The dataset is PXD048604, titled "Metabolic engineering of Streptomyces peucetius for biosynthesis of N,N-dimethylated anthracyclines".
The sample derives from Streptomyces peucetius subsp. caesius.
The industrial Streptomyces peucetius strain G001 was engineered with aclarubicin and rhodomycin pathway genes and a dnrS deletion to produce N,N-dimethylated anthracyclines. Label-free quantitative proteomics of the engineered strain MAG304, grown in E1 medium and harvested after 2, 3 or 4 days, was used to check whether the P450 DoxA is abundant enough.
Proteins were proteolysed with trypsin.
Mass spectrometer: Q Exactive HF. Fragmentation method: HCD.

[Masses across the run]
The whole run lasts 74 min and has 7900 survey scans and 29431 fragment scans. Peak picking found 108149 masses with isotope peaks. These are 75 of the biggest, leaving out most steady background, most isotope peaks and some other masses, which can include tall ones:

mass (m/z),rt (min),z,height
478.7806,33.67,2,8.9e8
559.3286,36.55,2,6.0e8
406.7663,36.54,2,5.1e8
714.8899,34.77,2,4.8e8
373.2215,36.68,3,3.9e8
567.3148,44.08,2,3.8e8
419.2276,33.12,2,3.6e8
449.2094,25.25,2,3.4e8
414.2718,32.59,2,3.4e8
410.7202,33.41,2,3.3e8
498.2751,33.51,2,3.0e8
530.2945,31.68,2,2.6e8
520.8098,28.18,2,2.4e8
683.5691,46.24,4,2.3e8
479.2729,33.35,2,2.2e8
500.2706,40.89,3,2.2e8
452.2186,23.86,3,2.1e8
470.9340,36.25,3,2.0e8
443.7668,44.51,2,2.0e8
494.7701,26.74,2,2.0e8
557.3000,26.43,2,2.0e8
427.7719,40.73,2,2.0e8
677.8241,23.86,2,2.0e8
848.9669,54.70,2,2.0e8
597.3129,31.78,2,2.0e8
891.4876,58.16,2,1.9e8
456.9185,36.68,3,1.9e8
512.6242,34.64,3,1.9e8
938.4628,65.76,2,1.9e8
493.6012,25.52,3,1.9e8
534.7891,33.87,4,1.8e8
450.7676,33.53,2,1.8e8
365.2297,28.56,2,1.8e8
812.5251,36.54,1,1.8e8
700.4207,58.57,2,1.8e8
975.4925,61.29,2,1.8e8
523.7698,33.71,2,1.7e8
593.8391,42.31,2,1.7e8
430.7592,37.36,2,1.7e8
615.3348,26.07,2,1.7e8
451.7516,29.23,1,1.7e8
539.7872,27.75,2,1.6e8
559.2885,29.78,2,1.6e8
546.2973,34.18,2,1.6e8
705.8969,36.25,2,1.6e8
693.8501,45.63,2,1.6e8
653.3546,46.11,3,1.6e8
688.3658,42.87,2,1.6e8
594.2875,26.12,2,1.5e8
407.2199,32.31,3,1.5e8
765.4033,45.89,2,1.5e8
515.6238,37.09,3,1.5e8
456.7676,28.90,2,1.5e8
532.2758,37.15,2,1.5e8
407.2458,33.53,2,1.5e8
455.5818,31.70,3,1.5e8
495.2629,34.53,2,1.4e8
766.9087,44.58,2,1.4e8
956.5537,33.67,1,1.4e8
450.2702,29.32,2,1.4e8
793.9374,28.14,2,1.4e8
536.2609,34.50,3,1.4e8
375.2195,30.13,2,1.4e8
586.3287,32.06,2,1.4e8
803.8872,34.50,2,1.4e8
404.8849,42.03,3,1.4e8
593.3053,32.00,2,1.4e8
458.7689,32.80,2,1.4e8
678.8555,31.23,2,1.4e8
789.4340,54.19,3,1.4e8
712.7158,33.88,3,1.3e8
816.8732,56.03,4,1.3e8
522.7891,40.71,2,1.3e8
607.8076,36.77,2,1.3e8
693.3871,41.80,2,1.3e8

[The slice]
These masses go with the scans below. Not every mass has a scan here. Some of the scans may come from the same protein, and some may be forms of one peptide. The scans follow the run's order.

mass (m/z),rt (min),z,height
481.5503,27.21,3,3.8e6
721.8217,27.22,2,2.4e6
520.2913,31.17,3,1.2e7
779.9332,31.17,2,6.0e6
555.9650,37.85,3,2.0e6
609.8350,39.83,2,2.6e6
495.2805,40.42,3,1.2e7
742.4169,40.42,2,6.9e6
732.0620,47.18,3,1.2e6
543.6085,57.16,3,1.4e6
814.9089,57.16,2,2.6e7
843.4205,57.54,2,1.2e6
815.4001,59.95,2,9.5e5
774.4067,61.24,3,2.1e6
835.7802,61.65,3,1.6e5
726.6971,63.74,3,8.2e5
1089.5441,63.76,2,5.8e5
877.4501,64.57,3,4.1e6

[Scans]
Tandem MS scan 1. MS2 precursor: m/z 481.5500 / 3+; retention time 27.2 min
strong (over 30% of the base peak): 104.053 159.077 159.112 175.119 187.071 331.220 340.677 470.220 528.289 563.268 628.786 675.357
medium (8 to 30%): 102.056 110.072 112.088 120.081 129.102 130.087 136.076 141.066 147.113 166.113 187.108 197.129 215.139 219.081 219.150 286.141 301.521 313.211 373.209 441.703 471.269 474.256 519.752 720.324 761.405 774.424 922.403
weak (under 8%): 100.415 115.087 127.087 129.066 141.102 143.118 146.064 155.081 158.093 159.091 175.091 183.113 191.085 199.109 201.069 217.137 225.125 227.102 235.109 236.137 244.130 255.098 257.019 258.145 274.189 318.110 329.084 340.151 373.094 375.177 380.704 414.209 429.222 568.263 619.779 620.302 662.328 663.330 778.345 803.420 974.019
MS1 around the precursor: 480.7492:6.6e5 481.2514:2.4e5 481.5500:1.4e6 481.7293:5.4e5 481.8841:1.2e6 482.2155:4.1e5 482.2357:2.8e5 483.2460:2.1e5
Assignment: DAMSVGSDYADRR
ID confidence: 99%
Assignments: imm(M) = 104.053, imm(R-NH3) = 112.088, imm(Y) = 136.076, y(1)-NH3 = 158.093, a(2) = 159.077, int SV-CO = 159.112, y(2)^2 = 166.113, y(1) = 175.119, b(2) = 187.071, int SV = 187.108, int MS-CO = 191.085, int MS-H2O = 201.069, int MS = 219.081, int YA = 235.109, int SVG = 244.130, y(2)-H2O = 313.211, b(3) = 318.110, y(2) = 331.220, y(5)^2 = 340.677, y(3)-NH3 = 429.222, y(7)^2 = 441.703, y(8)^2 = 470.220, y(9)^2 = 519.752, y(10)^2 = 563.268, y(11)-H2O^2 = 619.779, y(11)^2 = 628.786, y(6)-NH3 = 778.345, y(8)-NH3 = 922.403

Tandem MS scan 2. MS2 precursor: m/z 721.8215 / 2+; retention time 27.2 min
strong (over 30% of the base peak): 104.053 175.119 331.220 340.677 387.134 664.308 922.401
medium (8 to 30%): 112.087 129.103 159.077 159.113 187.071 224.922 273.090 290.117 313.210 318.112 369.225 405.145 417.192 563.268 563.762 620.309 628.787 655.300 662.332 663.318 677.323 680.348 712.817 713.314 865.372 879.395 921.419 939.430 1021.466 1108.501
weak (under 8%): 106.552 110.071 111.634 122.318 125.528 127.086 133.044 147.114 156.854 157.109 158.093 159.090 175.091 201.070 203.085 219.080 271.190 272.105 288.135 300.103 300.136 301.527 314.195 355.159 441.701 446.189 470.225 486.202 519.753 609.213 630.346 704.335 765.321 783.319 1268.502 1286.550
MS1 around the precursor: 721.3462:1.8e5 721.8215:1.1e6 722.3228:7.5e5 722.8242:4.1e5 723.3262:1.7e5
The same neutral mass as scan 1, in a different charge state and at about the same time. Shared peaks include scan 1's b(2), b(3), y(1), y(2), y(9)^2, y(10)^2 and y(11)^2.
Assignment: DAMSVGSDYADRR
ID confidence: 99%
Assignments: imm(M) = 104.053, imm(R-NH3) = 112.087, y(1)-H2O = 157.109, y(1)-NH3 = 158.093, a(2) = 159.077, int AM-CO = 175.091, y(1) = 175.119, b(2) = 187.071, int MS-H2O = 201.070, int AM = 203.085, int MS = 219.080, a(3) = 290.117, b(3)-H2O = 300.103, y(2)-H2O = 313.210, y(2)-NH3 = 314.195, b(3) = 318.112, y(2) = 331.220, b(4)-H2O = 387.134, b(4) = 405.145, b(5)-H2O = 486.202, y(9)^2 = 519.753, y(10)^2 = 563.268, y(11)^2 = 628.787, y(12)-H2O^2 = 655.300, y(5)-H2O = 662.332, y(5)-NH3 = 663.318, y(12)^2 = 664.308, y(5) = 680.348, parent-H2O^2 = 712.817, parent-NH3^2 = 713.314, y(7)-NH3 = 865.372, y(8)-H2O = 921.419, y(8)-NH3 = 922.401, y(8) = 939.430, y(9)-NH3 = 1021.466, y(10)-NH3 = 1108.501

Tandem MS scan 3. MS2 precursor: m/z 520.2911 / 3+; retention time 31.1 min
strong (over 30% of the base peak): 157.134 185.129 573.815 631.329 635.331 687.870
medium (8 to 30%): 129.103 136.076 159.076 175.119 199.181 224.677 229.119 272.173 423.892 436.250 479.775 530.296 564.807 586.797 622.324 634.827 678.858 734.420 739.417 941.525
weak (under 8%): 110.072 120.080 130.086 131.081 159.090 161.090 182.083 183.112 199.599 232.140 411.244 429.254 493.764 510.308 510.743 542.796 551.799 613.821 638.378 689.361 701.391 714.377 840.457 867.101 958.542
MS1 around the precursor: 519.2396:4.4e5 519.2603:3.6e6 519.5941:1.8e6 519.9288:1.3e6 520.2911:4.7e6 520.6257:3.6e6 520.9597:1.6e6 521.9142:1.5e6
Assignment: ALLDSTTTTQVRPR
ID confidence: 99%
Assignments: a(2) = 157.134, y(1) = 175.119, b(2) = 185.129, int LD = 229.119, y(2) = 272.173, y(3)-NH3 = 411.244, y(7)^2 = 429.254, y(8)^2 = 479.775, y(9)^2 = 530.296, y(10)-H2O^2 = 564.807, y(10)^2 = 573.815, y(11)-H2O^2 = 622.324, y(11)^2 = 631.329, y(5)-NH3 = 638.378, y(12)^2 = 687.870, y(6)-NH3 = 739.417, y(8)-NH3 = 941.525, y(8) = 958.542

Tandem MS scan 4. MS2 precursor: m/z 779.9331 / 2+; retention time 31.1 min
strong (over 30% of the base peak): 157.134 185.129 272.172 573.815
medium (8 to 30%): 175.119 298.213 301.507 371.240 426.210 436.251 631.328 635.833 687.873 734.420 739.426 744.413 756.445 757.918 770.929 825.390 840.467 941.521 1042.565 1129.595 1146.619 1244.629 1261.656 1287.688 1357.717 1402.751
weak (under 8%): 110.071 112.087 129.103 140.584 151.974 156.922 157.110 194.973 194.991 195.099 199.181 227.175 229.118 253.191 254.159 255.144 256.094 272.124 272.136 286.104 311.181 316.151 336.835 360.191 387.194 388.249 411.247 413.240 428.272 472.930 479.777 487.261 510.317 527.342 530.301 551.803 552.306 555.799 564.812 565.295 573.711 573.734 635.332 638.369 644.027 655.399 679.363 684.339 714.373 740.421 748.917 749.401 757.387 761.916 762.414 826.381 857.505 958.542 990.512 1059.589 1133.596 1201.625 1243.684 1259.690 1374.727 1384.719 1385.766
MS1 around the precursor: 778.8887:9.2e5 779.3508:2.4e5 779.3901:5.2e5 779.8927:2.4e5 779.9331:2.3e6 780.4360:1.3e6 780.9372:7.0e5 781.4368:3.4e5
The same neutral mass as scan 3, at another charge and at about the same time. Shared peaks include scan 3's y(1), y(2), y(8), y(8)^2, y(9)^2, y(10)^2, y(11)^2 and y(12)^2.
Assignment: ALLDSTTTTQVRPR
ID confidence: 99%
Assignments: imm(R-NH3) = 112.087, y(1)-H2O = 157.110, a(2) = 157.134, y(1) = 175.119, b(2) = 185.129, int LL-CO = 199.181, int LL = 227.175, int LD = 229.118, y(2)-H2O = 254.159, y(2)-NH3 = 255.144, y(2) = 272.172, b(3) = 298.213, int LDS = 316.151, y(3)-NH3 = 411.247, b(4) = 413.240, y(3) = 428.272, y(8)^2 = 479.777, y(4)-NH3 = 510.317, y(4) = 527.342, y(9)^2 = 530.301, y(10)-H2O^2 = 564.812, y(10)-NH3^2 = 565.295, y(10)^2 = 573.815, y(11)^2 = 631.328, b(12)-NH3^2 = 635.833, y(5)-NH3 = 638.369, y(5) = 655.399, y(12)-NH3^2 = 679.363, y(12)^2 = 687.873, y(6)-NH3 = 739.426, y(13)^2 = 744.413, y(6) = 756.445, parent-H2O^2 = 770.929, y(7)-NH3 = 840.467, y(7) = 857.505, y(8)-NH3 = 941.521, y(8) = 958.542, y(9)-NH3 = 1042.565, y(9) = 1059.589, y(10)-NH3 = 1129.595, y(10) = 1146.619, y(11)-NH3 = 1244.629, a(12) = 1259.690, y(11) = 1261.656, b(12) = 1287.688, y(12)-NH3 = 1357.717, y(12) = 1374.727

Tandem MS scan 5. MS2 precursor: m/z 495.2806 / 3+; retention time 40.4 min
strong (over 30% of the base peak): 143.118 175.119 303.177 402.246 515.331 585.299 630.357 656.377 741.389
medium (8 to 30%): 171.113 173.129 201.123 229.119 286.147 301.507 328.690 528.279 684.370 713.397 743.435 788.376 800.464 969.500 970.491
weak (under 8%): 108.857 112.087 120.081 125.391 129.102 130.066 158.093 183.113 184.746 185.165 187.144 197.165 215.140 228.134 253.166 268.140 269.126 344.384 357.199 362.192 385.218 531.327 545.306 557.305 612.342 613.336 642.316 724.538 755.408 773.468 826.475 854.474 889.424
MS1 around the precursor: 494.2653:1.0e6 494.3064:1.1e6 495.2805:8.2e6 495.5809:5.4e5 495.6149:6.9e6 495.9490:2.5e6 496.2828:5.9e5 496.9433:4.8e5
Assignment: LREEGVGLDLVQR
ID confidence: 99%
Assignments: imm(R-NH3) = 112.087, int GL-CO = 143.118, y(1)-NH3 = 158.093, int GL = 171.113, y(1) = 175.119, int LD-CO = 201.123, int VQ = 228.134, int LD = 229.119, b(2)-NH3 = 253.166, y(2) = 303.177, b(7)-H2O^2 = 362.192, y(3)-NH3 = 385.218, y(3) = 402.246, y(4) = 515.331, b(4) = 528.279, a(5) = 557.305, b(5) = 585.299, y(5)-H2O = 612.342, y(5)-NH3 = 613.336, y(5) = 630.357, a(6) = 656.377, b(6) = 684.370, a(7) = 713.397, b(7) = 741.389, y(6) = 743.435, y(7) = 800.464, a(8) = 826.475, b(8) = 854.474, b(9) = 969.500

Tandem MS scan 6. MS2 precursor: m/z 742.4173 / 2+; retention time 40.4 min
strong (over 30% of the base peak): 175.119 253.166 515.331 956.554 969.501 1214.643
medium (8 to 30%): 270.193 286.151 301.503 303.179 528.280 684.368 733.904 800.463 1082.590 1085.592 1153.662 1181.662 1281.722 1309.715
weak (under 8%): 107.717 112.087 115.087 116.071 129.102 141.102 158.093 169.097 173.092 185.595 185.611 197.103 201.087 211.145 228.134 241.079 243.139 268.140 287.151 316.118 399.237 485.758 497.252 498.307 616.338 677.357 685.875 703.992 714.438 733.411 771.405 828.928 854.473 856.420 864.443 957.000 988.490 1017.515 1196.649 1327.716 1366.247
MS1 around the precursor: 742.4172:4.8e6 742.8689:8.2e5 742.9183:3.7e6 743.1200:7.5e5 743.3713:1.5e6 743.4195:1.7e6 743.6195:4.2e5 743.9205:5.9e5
Same neutral mass as scan 5, in a different charge state and at about the same time. Recurring here: scan 5's b(4), b(6), b(8), b(9), y(1), y(2), y(4) and y(7).
Assignment: LREEGVGLDLVQR
ID confidence: 99%
Assignments: imm(R-NH3) = 112.087, y(1)-NH3 = 158.093, y(1) = 175.119, int VQ = 228.134, b(2)-NH3 = 253.166, b(2) = 270.193, y(2)-NH3 = 286.151, y(2) = 303.179, b(3) = 399.237, y(4)-NH3 = 498.307, y(4) = 515.331, b(4) = 528.280, y(12)-NH3^2 = 677.357, b(6) = 684.368, y(12)^2 = 685.875, parent-H2O^2 = 733.411, parent-NH3^2 = 733.904, y(7) = 800.463, b(8) = 854.473, y(9) = 956.554, b(9) = 969.501, b(10) = 1082.590, y(10) = 1085.592, a(11) = 1153.662, b(11) = 1181.662, y(11) = 1214.643, a(12) = 1281.722, b(12) = 1309.715

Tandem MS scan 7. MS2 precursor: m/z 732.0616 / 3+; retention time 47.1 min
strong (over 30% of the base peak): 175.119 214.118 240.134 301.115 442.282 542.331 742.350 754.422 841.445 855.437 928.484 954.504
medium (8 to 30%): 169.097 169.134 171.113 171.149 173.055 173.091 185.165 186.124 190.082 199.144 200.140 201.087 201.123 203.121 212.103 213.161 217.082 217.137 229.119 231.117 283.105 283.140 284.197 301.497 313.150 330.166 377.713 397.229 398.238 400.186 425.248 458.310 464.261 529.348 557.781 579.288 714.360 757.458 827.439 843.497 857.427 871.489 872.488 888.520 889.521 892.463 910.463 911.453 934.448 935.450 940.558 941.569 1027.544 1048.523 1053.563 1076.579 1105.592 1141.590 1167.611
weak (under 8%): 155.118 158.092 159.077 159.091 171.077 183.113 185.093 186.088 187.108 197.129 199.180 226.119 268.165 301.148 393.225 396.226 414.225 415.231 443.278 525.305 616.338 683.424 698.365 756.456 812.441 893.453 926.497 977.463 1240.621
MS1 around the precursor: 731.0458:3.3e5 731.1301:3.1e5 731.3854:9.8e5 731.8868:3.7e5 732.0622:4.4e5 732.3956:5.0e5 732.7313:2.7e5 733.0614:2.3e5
Assignment: LAAHADYLVVNVSSPNTPGLR
ID confidence: 99%
Assignments: y(1)-NH3 = 158.092, int VS-H2O = 169.097, int GL = 171.113, int VV-CO = 171.149, y(1) = 175.119, int SP = 185.093, int LV-CO = 185.165, int VN-CO = 186.124, int VS = 187.108, int VV = 199.144, int PN = 212.103, int LV = 213.161, int VN = 214.118, int PGL = 268.165, int NVS-H2O = 283.140, int NVS = 301.148, int PNT = 313.150, y(7)^2 = 377.713, b(4) = 393.225, y(4)-NH3 = 425.248, y(4) = 442.282, b(5) = 464.261, y(5)-H2O = 525.305, b(6) = 579.288, a(7) = 714.360, b(7) = 742.350, y(7) = 754.422, a(8) = 827.439, y(8) = 841.445, b(8) = 855.437, y(17)-H2O^2 = 892.463, y(9)-H2O = 910.463, y(9)-NH3 = 911.453, y(9) = 928.484, b(9) = 954.504, y(10) = 1027.544, b(10) = 1053.563, y(11) = 1141.590, b(11) = 1167.611

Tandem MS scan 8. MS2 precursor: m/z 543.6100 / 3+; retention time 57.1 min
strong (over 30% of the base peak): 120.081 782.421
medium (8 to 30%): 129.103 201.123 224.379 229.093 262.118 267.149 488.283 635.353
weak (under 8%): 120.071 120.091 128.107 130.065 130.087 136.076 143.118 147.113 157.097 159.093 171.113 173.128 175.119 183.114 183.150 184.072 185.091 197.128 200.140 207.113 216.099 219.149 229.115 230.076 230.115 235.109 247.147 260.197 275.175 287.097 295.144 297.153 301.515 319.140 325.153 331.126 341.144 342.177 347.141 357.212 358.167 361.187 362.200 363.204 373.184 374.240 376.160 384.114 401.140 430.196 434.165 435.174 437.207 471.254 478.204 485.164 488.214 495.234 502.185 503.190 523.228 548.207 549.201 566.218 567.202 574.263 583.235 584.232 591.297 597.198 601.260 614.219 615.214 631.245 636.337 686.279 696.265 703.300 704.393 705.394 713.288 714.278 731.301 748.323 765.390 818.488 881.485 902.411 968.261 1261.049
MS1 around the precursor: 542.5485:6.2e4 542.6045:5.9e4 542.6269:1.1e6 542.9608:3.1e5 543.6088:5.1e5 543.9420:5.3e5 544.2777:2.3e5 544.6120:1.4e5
Assignment: VTNDGNFVFFNNLK
ID confidence: 99%
Protein: TerD family protein (OGH68_10700, A0ABY6I829)
Assignments: imm(F) = 120.081, y(1)-H2O = 129.103, y(1)-NH3 = 130.087, y(1) = 147.113, a(2) = 173.128, b(2)-H2O = 183.114, b(2) = 201.123, int TN = 216.099, int FV-CO = 219.149, int NN = 229.093, int ND = 230.076, int FV = 247.147, y(2) = 260.197, int NF = 262.118, int FF-CO = 267.149, int NDG = 287.097, int FF = 295.144, b(3)-H2O = 297.153, int GNF = 319.140, int TND = 331.126, int NNL = 342.177, y(3)-NH3 = 357.212, int NFV = 361.187, y(3) = 374.240, int FNN = 376.160, int NDGN = 401.140, b(4) = 430.196, int DGNF = 434.165, y(4)-NH3 = 471.254, y(4) = 488.283, int FFNN = 523.228, b(6)-NH3 = 584.232, b(6) = 601.260, y(5) = 635.353, b(7)-NH3 = 731.301, b(7) = 748.323, y(6)-NH3 = 765.390, y(6) = 782.421, y(7) = 881.485

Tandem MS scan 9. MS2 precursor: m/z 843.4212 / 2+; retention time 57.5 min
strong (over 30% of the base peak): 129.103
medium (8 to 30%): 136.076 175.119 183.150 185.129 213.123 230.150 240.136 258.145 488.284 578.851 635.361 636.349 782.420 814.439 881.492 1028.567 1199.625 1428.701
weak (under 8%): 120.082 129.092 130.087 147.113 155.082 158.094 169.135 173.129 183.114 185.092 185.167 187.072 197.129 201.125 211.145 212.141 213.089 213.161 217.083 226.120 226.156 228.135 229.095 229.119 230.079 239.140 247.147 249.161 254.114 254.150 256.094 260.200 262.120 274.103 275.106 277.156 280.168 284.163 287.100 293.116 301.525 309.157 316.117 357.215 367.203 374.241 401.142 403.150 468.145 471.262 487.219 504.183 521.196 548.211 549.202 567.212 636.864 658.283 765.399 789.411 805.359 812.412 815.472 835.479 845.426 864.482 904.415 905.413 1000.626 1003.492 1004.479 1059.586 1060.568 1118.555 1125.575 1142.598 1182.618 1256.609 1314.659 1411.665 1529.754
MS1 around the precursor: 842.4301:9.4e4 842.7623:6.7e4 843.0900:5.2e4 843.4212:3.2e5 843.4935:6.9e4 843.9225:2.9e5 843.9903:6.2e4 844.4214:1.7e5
Relative to scan 8, the neutral mass is about 57.02 Da heavier. Shared peaks include that scan's y(1), y(2), y(3), y(4), y(5), y(6) and y(7). Moved by the same mass: that scan's b(2) to 258.145, b(4) to 487.219, b(6) to 658.283, b(7) to 805.359.
Assignment: (cam)-VTNDGNFVFFNNLK
ID confidence: 85%
Protein: TerD family protein (OGH68_10700, A0ABY6I829)
Assignments: imm(F) = 120.082, a(1) = 129.103, y(1)-NH3 = 130.087, y(1) = 147.113, int NL = 228.135, int NN = 229.095, int ND = 230.079, a(2) = 230.150, b(2)-H2O = 240.136, int FV = 247.147, b(2) = 258.145, y(2) = 260.200, int NF = 262.120, int NDG = 287.100, y(3)-NH3 = 357.215, y(3) = 374.241, int NDGN = 401.142, y(4)-NH3 = 471.262, b(4) = 487.219, y(4) = 488.284, y(5) = 635.361, b(6) = 658.283, y(6)-NH3 = 765.399, y(6) = 782.420, b(7) = 805.359, y(7) = 881.492, b(8) = 904.415, b(8)+i = 905.413, y(8) = 1028.567, y(9)-NH3 = 1125.575, y(9) = 1142.598, y(10)-NH3 = 1182.618, y(10) = 1199.625, y(11) = 1314.659, y(12)-NH3 = 1411.665, y(12) = 1428.701, y(13) = 1529.754

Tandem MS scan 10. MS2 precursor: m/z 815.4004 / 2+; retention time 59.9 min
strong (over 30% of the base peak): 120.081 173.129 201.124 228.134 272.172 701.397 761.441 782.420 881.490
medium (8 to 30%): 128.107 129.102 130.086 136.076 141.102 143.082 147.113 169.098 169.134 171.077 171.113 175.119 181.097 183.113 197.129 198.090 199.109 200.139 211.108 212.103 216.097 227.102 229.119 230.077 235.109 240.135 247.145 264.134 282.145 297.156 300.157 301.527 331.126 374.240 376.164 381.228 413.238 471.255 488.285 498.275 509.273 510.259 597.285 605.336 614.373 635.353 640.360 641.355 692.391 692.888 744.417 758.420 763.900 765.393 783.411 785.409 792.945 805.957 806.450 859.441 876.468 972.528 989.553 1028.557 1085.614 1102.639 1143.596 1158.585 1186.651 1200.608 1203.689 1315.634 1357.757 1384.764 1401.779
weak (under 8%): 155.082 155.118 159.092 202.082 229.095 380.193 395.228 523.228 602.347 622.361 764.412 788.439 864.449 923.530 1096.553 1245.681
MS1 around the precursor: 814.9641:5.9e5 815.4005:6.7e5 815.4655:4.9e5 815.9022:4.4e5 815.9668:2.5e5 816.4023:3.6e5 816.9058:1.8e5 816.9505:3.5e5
Relative to scan 8, this peptide measures about 0.98 Da heavier. The peaks in common include scan 8's b(2), y(1), y(3), y(4), y(5), y(6) and y(7).
Assignment: VTNDGN(deam)FVFFNNLK
ID confidence: 98%
Protein: TerD family protein (OGH68_10700, A0ABY6I829)
Assignments: imm(F) = 120.081, y(1)-H2O = 129.102, y(1)-NH3 = 130.086, y(1) = 147.113, a(2) = 173.129, b(2)-H2O = 183.113, b(2) = 201.124, b(3)-H2O = 297.156, int TND = 331.126, y(3) = 374.240, int FNN = 376.164, y(4)-NH3 = 471.255, y(4) = 488.285, int FFNN = 523.228, y(5) = 635.353, y(6)-NH3 = 765.393, y(6) = 782.420, y(7) = 881.490, y(8) = 1028.557, y(9) = 1143.596, y(10) = 1200.608, y(11) = 1315.634

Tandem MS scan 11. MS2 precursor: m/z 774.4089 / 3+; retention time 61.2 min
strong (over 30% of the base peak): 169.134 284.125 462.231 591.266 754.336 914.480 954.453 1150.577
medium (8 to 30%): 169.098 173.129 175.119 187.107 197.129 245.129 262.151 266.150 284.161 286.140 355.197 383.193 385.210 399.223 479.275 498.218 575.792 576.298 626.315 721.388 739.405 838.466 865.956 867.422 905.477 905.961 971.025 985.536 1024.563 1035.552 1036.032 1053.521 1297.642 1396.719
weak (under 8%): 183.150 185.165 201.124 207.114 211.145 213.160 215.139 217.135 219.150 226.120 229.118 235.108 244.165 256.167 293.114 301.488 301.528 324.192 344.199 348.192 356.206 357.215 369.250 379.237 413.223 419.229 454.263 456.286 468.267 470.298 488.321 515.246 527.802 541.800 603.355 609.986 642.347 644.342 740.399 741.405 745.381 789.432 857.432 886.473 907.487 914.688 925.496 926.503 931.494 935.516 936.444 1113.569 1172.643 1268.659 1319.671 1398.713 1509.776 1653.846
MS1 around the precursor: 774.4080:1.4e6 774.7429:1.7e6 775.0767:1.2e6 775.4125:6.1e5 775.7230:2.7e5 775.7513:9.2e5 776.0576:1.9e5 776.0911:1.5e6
Assignment: SVPADVDKIVFPVSIYEAESR
ID confidence: 99%
Protein: TerD family protein (OGH68_10700, A0ABY6I829)
Assignments: b(2)-H2O = 169.098, int VP-CO = 169.134, int SI-CO = 173.129, y(1) = 175.119, int IV-CO = 185.165, b(2) = 187.107, int VP = 197.129, int SI = 201.124, int IV = 213.160, y(2)-NH3 = 245.129, a(3) = 256.167, y(2) = 262.151, b(3)-H2O = 266.150, int PAD = 284.125, b(3) = 284.161, int ADV = 286.140, int YE = 293.114, int VFP = 344.199, b(4) = 355.197, int DKI = 357.215, int VPAD = 383.193, y(4) = 462.231, int KIVF = 488.321, int PADVD = 498.218, y(10)^2 = 575.792, y(10)^2+i = 576.298, y(5) = 591.266, int PADVDK = 626.315, y(6) = 754.336, y(7) = 867.422, b(9)-H2O = 907.487, b(9) = 925.496, y(16)^2 = 926.503, y(8)-H2O = 936.444, y(8) = 954.453, b(10) = 1024.563, y(9) = 1053.521, y(10) = 1150.577, y(11) = 1297.642, y(12) = 1396.719, y(13) = 1509.776

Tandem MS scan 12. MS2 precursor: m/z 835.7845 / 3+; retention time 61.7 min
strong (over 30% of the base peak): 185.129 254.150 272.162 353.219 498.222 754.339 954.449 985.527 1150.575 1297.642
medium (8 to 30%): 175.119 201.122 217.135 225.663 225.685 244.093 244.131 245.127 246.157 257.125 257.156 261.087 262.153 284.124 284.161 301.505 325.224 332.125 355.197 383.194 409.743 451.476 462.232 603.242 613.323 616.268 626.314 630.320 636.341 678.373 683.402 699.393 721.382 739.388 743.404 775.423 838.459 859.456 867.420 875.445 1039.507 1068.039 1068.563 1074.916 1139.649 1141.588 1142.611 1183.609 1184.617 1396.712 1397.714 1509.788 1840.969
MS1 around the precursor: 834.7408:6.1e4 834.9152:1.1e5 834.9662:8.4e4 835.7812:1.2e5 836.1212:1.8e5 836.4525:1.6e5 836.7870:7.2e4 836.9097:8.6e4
Compared with scan 11, the neutral mass is about 184.13 Da heavier. Shared peaks include that scan's y(4), y(6), y(7), y(8), y(10), y(11), y(12) and y(13).
Assignment: LASVPADVDKIVFPVSIYEAESR
ID confidence: 99%
Protein: TerD family protein (OGH68_10700, A0ABY6I829)
Assignments: y(1) = 175.119, b(2) = 185.129, int SI = 201.122, int DK = 244.131, y(2)-NH3 = 245.127, b(3)-H2O = 254.150, y(2) = 262.153, b(3) = 272.162, int PAD = 284.124, int SVP = 284.161, b(4)-H2O = 353.219, int ASVP = 355.197, int VPAD = 383.194, y(4) = 462.232, int PADVD = 498.222, int PADVDK = 626.314, b(7)-H2O = 636.341, b(13)^2 = 678.373, y(6) = 754.339, y(7) = 867.420, y(8) = 954.449, y(19)^2 = 1068.039, y(10) = 1150.575, y(11) = 1297.642, y(12) = 1396.712, y(12)+i = 1397.714, y(13) = 1509.788

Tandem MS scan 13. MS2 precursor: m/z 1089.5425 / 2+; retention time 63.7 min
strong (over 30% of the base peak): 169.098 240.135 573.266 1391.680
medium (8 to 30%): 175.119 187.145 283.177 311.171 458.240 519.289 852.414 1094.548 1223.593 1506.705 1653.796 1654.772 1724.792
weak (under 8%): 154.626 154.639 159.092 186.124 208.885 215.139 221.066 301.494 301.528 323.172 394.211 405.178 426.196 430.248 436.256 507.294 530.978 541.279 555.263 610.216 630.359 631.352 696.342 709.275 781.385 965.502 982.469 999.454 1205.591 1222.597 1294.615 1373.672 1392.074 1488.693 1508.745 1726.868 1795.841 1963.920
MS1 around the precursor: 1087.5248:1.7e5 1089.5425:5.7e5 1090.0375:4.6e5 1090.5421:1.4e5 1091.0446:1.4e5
Assignment: TIPAAAFDPAEELAFDGSSIR
ID confidence: 99%
Assignments: int PA = 169.098, y(1) = 175.119, a(2) = 187.145, b(2) = 215.139, int PAA = 240.135, int PAAA = 311.171, int AAFD = 405.178, b(5)-H2O = 436.256, int PAAAF = 458.240, b(6)-H2O = 507.294, y(5) = 519.289, int PAAAFD = 573.266, y(13)^2 = 696.342, y(7) = 781.385, y(8) = 852.414, y(9) = 965.502, y(19)^2 = 982.469, y(10) = 1094.548, y(11)-H2O = 1205.591, y(11) = 1223.593, y(12) = 1294.615, y(13)-H2O = 1373.672, y(13) = 1391.680, y(14)-H2O = 1488.693, y(14) = 1506.705, y(15) = 1653.796, y(16) = 1724.792, y(17) = 1795.841, y(19) = 1963.920

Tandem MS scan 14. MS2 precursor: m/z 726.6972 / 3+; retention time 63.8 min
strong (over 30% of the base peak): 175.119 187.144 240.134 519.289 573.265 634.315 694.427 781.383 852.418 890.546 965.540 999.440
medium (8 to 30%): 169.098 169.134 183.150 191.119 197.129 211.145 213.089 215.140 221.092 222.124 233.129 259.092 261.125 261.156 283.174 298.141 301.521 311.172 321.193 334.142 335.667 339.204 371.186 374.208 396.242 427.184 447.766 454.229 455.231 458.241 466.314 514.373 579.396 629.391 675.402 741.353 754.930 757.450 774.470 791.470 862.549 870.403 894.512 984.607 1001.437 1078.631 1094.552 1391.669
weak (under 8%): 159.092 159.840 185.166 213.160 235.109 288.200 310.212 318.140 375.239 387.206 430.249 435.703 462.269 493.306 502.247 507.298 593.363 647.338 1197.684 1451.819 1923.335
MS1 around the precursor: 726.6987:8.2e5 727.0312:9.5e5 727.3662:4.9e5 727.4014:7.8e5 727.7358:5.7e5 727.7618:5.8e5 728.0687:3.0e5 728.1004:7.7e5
The same neutral mass as scan 13, in a different charge state and at about the same time. The peaks in common include scan 13's b(2), y(1), y(5), y(7), y(8), y(10) and y(13).
Assignment: TIPAAAFDPAEELAFDGSSIR
ID confidence: 99%
Assignments: y(1) = 175.119, a(2) = 187.144, b(2)-H2O = 197.129, b(2) = 215.140, int PAA = 240.134, y(2) = 288.200, int PAE = 298.141, int PAAA = 311.172, int AFD = 334.142, y(3) = 375.239, int PAEE = 427.184, int PAAAF = 458.241, y(4) = 462.269, b(6)-H2O = 507.298, y(5) = 519.289, int PAAAFD = 573.265, y(6) = 634.315, y(7) = 781.383, y(8) = 852.418, y(10) = 1094.552, y(13) = 1391.669

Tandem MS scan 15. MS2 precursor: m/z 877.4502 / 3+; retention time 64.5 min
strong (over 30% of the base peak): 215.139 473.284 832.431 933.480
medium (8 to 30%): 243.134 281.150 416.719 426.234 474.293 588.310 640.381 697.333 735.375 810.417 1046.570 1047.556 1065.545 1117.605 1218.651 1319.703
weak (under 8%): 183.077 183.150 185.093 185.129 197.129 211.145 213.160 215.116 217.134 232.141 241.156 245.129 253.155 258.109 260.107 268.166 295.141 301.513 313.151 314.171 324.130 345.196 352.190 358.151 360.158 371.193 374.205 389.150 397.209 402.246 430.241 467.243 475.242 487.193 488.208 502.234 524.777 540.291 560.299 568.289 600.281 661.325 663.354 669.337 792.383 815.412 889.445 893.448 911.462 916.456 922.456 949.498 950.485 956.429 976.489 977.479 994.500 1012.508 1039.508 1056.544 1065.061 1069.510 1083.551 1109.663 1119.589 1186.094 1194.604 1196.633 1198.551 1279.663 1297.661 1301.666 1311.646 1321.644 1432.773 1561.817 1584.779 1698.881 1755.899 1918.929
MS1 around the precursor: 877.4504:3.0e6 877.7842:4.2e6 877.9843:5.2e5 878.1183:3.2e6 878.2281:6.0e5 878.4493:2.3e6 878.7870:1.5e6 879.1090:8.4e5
Assignment: LEAGMPLYGHELTTALTPFDAGLGR
ID confidence: 99%
Assignments: int PL-CO = 183.150, int PL = 211.145, y(2)-NH3 = 215.116, a(2) = 215.139, int PF-CO = 217.134, y(2) = 232.141, b(2) = 243.134, int PF = 245.129, int EAG = 258.109, int AGM = 260.107, b(3) = 314.171, int GHE = 324.130, int YGH = 358.151, int PFD = 360.158, b(4) = 371.193, int PLY = 374.205, int EAGM = 389.150, y(4) = 402.246, y(8)^2 = 416.719, y(9)^2 = 467.243, y(5) = 473.284, int YGHE = 487.193, b(5) = 502.234, int PLYGH = 568.289, y(6) = 588.310, int PLYGHE = 697.333, y(7) = 735.375, y(8)-NH3 = 815.412, y(8) = 832.431, y(9)-NH3 = 916.456, y(9) = 933.480, y(10) = 1046.570, y(20)-NH3^2 = 1056.544, y(20)^2 = 1065.061, b(10) = 1069.510, y(11) = 1117.605, y(23)-NH3^2 = 1186.094, y(23)^2 = 1194.604, b(11) = 1198.551, y(12) = 1218.651, y(13)-H2O = 1301.666, b(12) = 1311.646, y(13) = 1319.703, y(14) = 1432.773, y(15) = 1561.817, b(15) = 1584.779, y(16) = 1698.881, y(17) = 1755.899
Probable second peptide in the scan: IAAAHGATAGQVALAWVQQQADVHGLTVVPIPGTR, charge 4, m/z 876.73; its peaks: b(2) = 185.129, y(4) = 430.241, y(6) = 640.381, y(11) = 1109.663, b(13) = 1119.589

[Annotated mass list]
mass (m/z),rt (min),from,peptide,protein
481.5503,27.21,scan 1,DAMSVGSDYADRR,-
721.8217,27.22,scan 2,DAMSVGSDYADRR,-
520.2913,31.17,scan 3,ALLDSTTTTQVRPR,-
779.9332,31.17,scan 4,ALLDSTTTTQVRPR,-
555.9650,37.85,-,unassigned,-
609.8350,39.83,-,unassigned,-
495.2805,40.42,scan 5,LREEGVGLDLVQR,-
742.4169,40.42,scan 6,LREEGVGLDLVQR,-
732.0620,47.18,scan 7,LAAHADYLVVNVSSPNTPGLR,-
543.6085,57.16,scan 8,VTNDGNFVFFNNLK,TerD family protein (A0ABY6I829)
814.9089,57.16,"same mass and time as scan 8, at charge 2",VTNDGNFVFFNNLK,TerD family protein (A0ABY6I829)
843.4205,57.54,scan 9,(cam)-VTNDGNFVFFNNLK,TerD family protein (A0ABY6I829)
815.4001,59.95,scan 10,VTNDGN(deam)FVFFNNLK,TerD family protein (A0ABY6I829)
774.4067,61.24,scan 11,SVPADVDKIVFPVSIYEAESR,TerD family protein (A0ABY6I829)
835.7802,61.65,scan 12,LASVPADVDKIVFPVSIYEAESR,TerD family protein (A0ABY6I829)
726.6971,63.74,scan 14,TIPAAAFDPAEELAFDGSSIR,-
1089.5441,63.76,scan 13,TIPAAAFDPAEELAFDGSSIR,-
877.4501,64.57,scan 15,LEAGMPLYGHELTTALTPFDAGLGR,-

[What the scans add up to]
- Scans 8, 9, 10, 11 and 12: 3 peptides of TerD family protein (OGH68_10700, A0ABY6I829). These scans cover residues 54-67 and 95-117 of its 191 residues.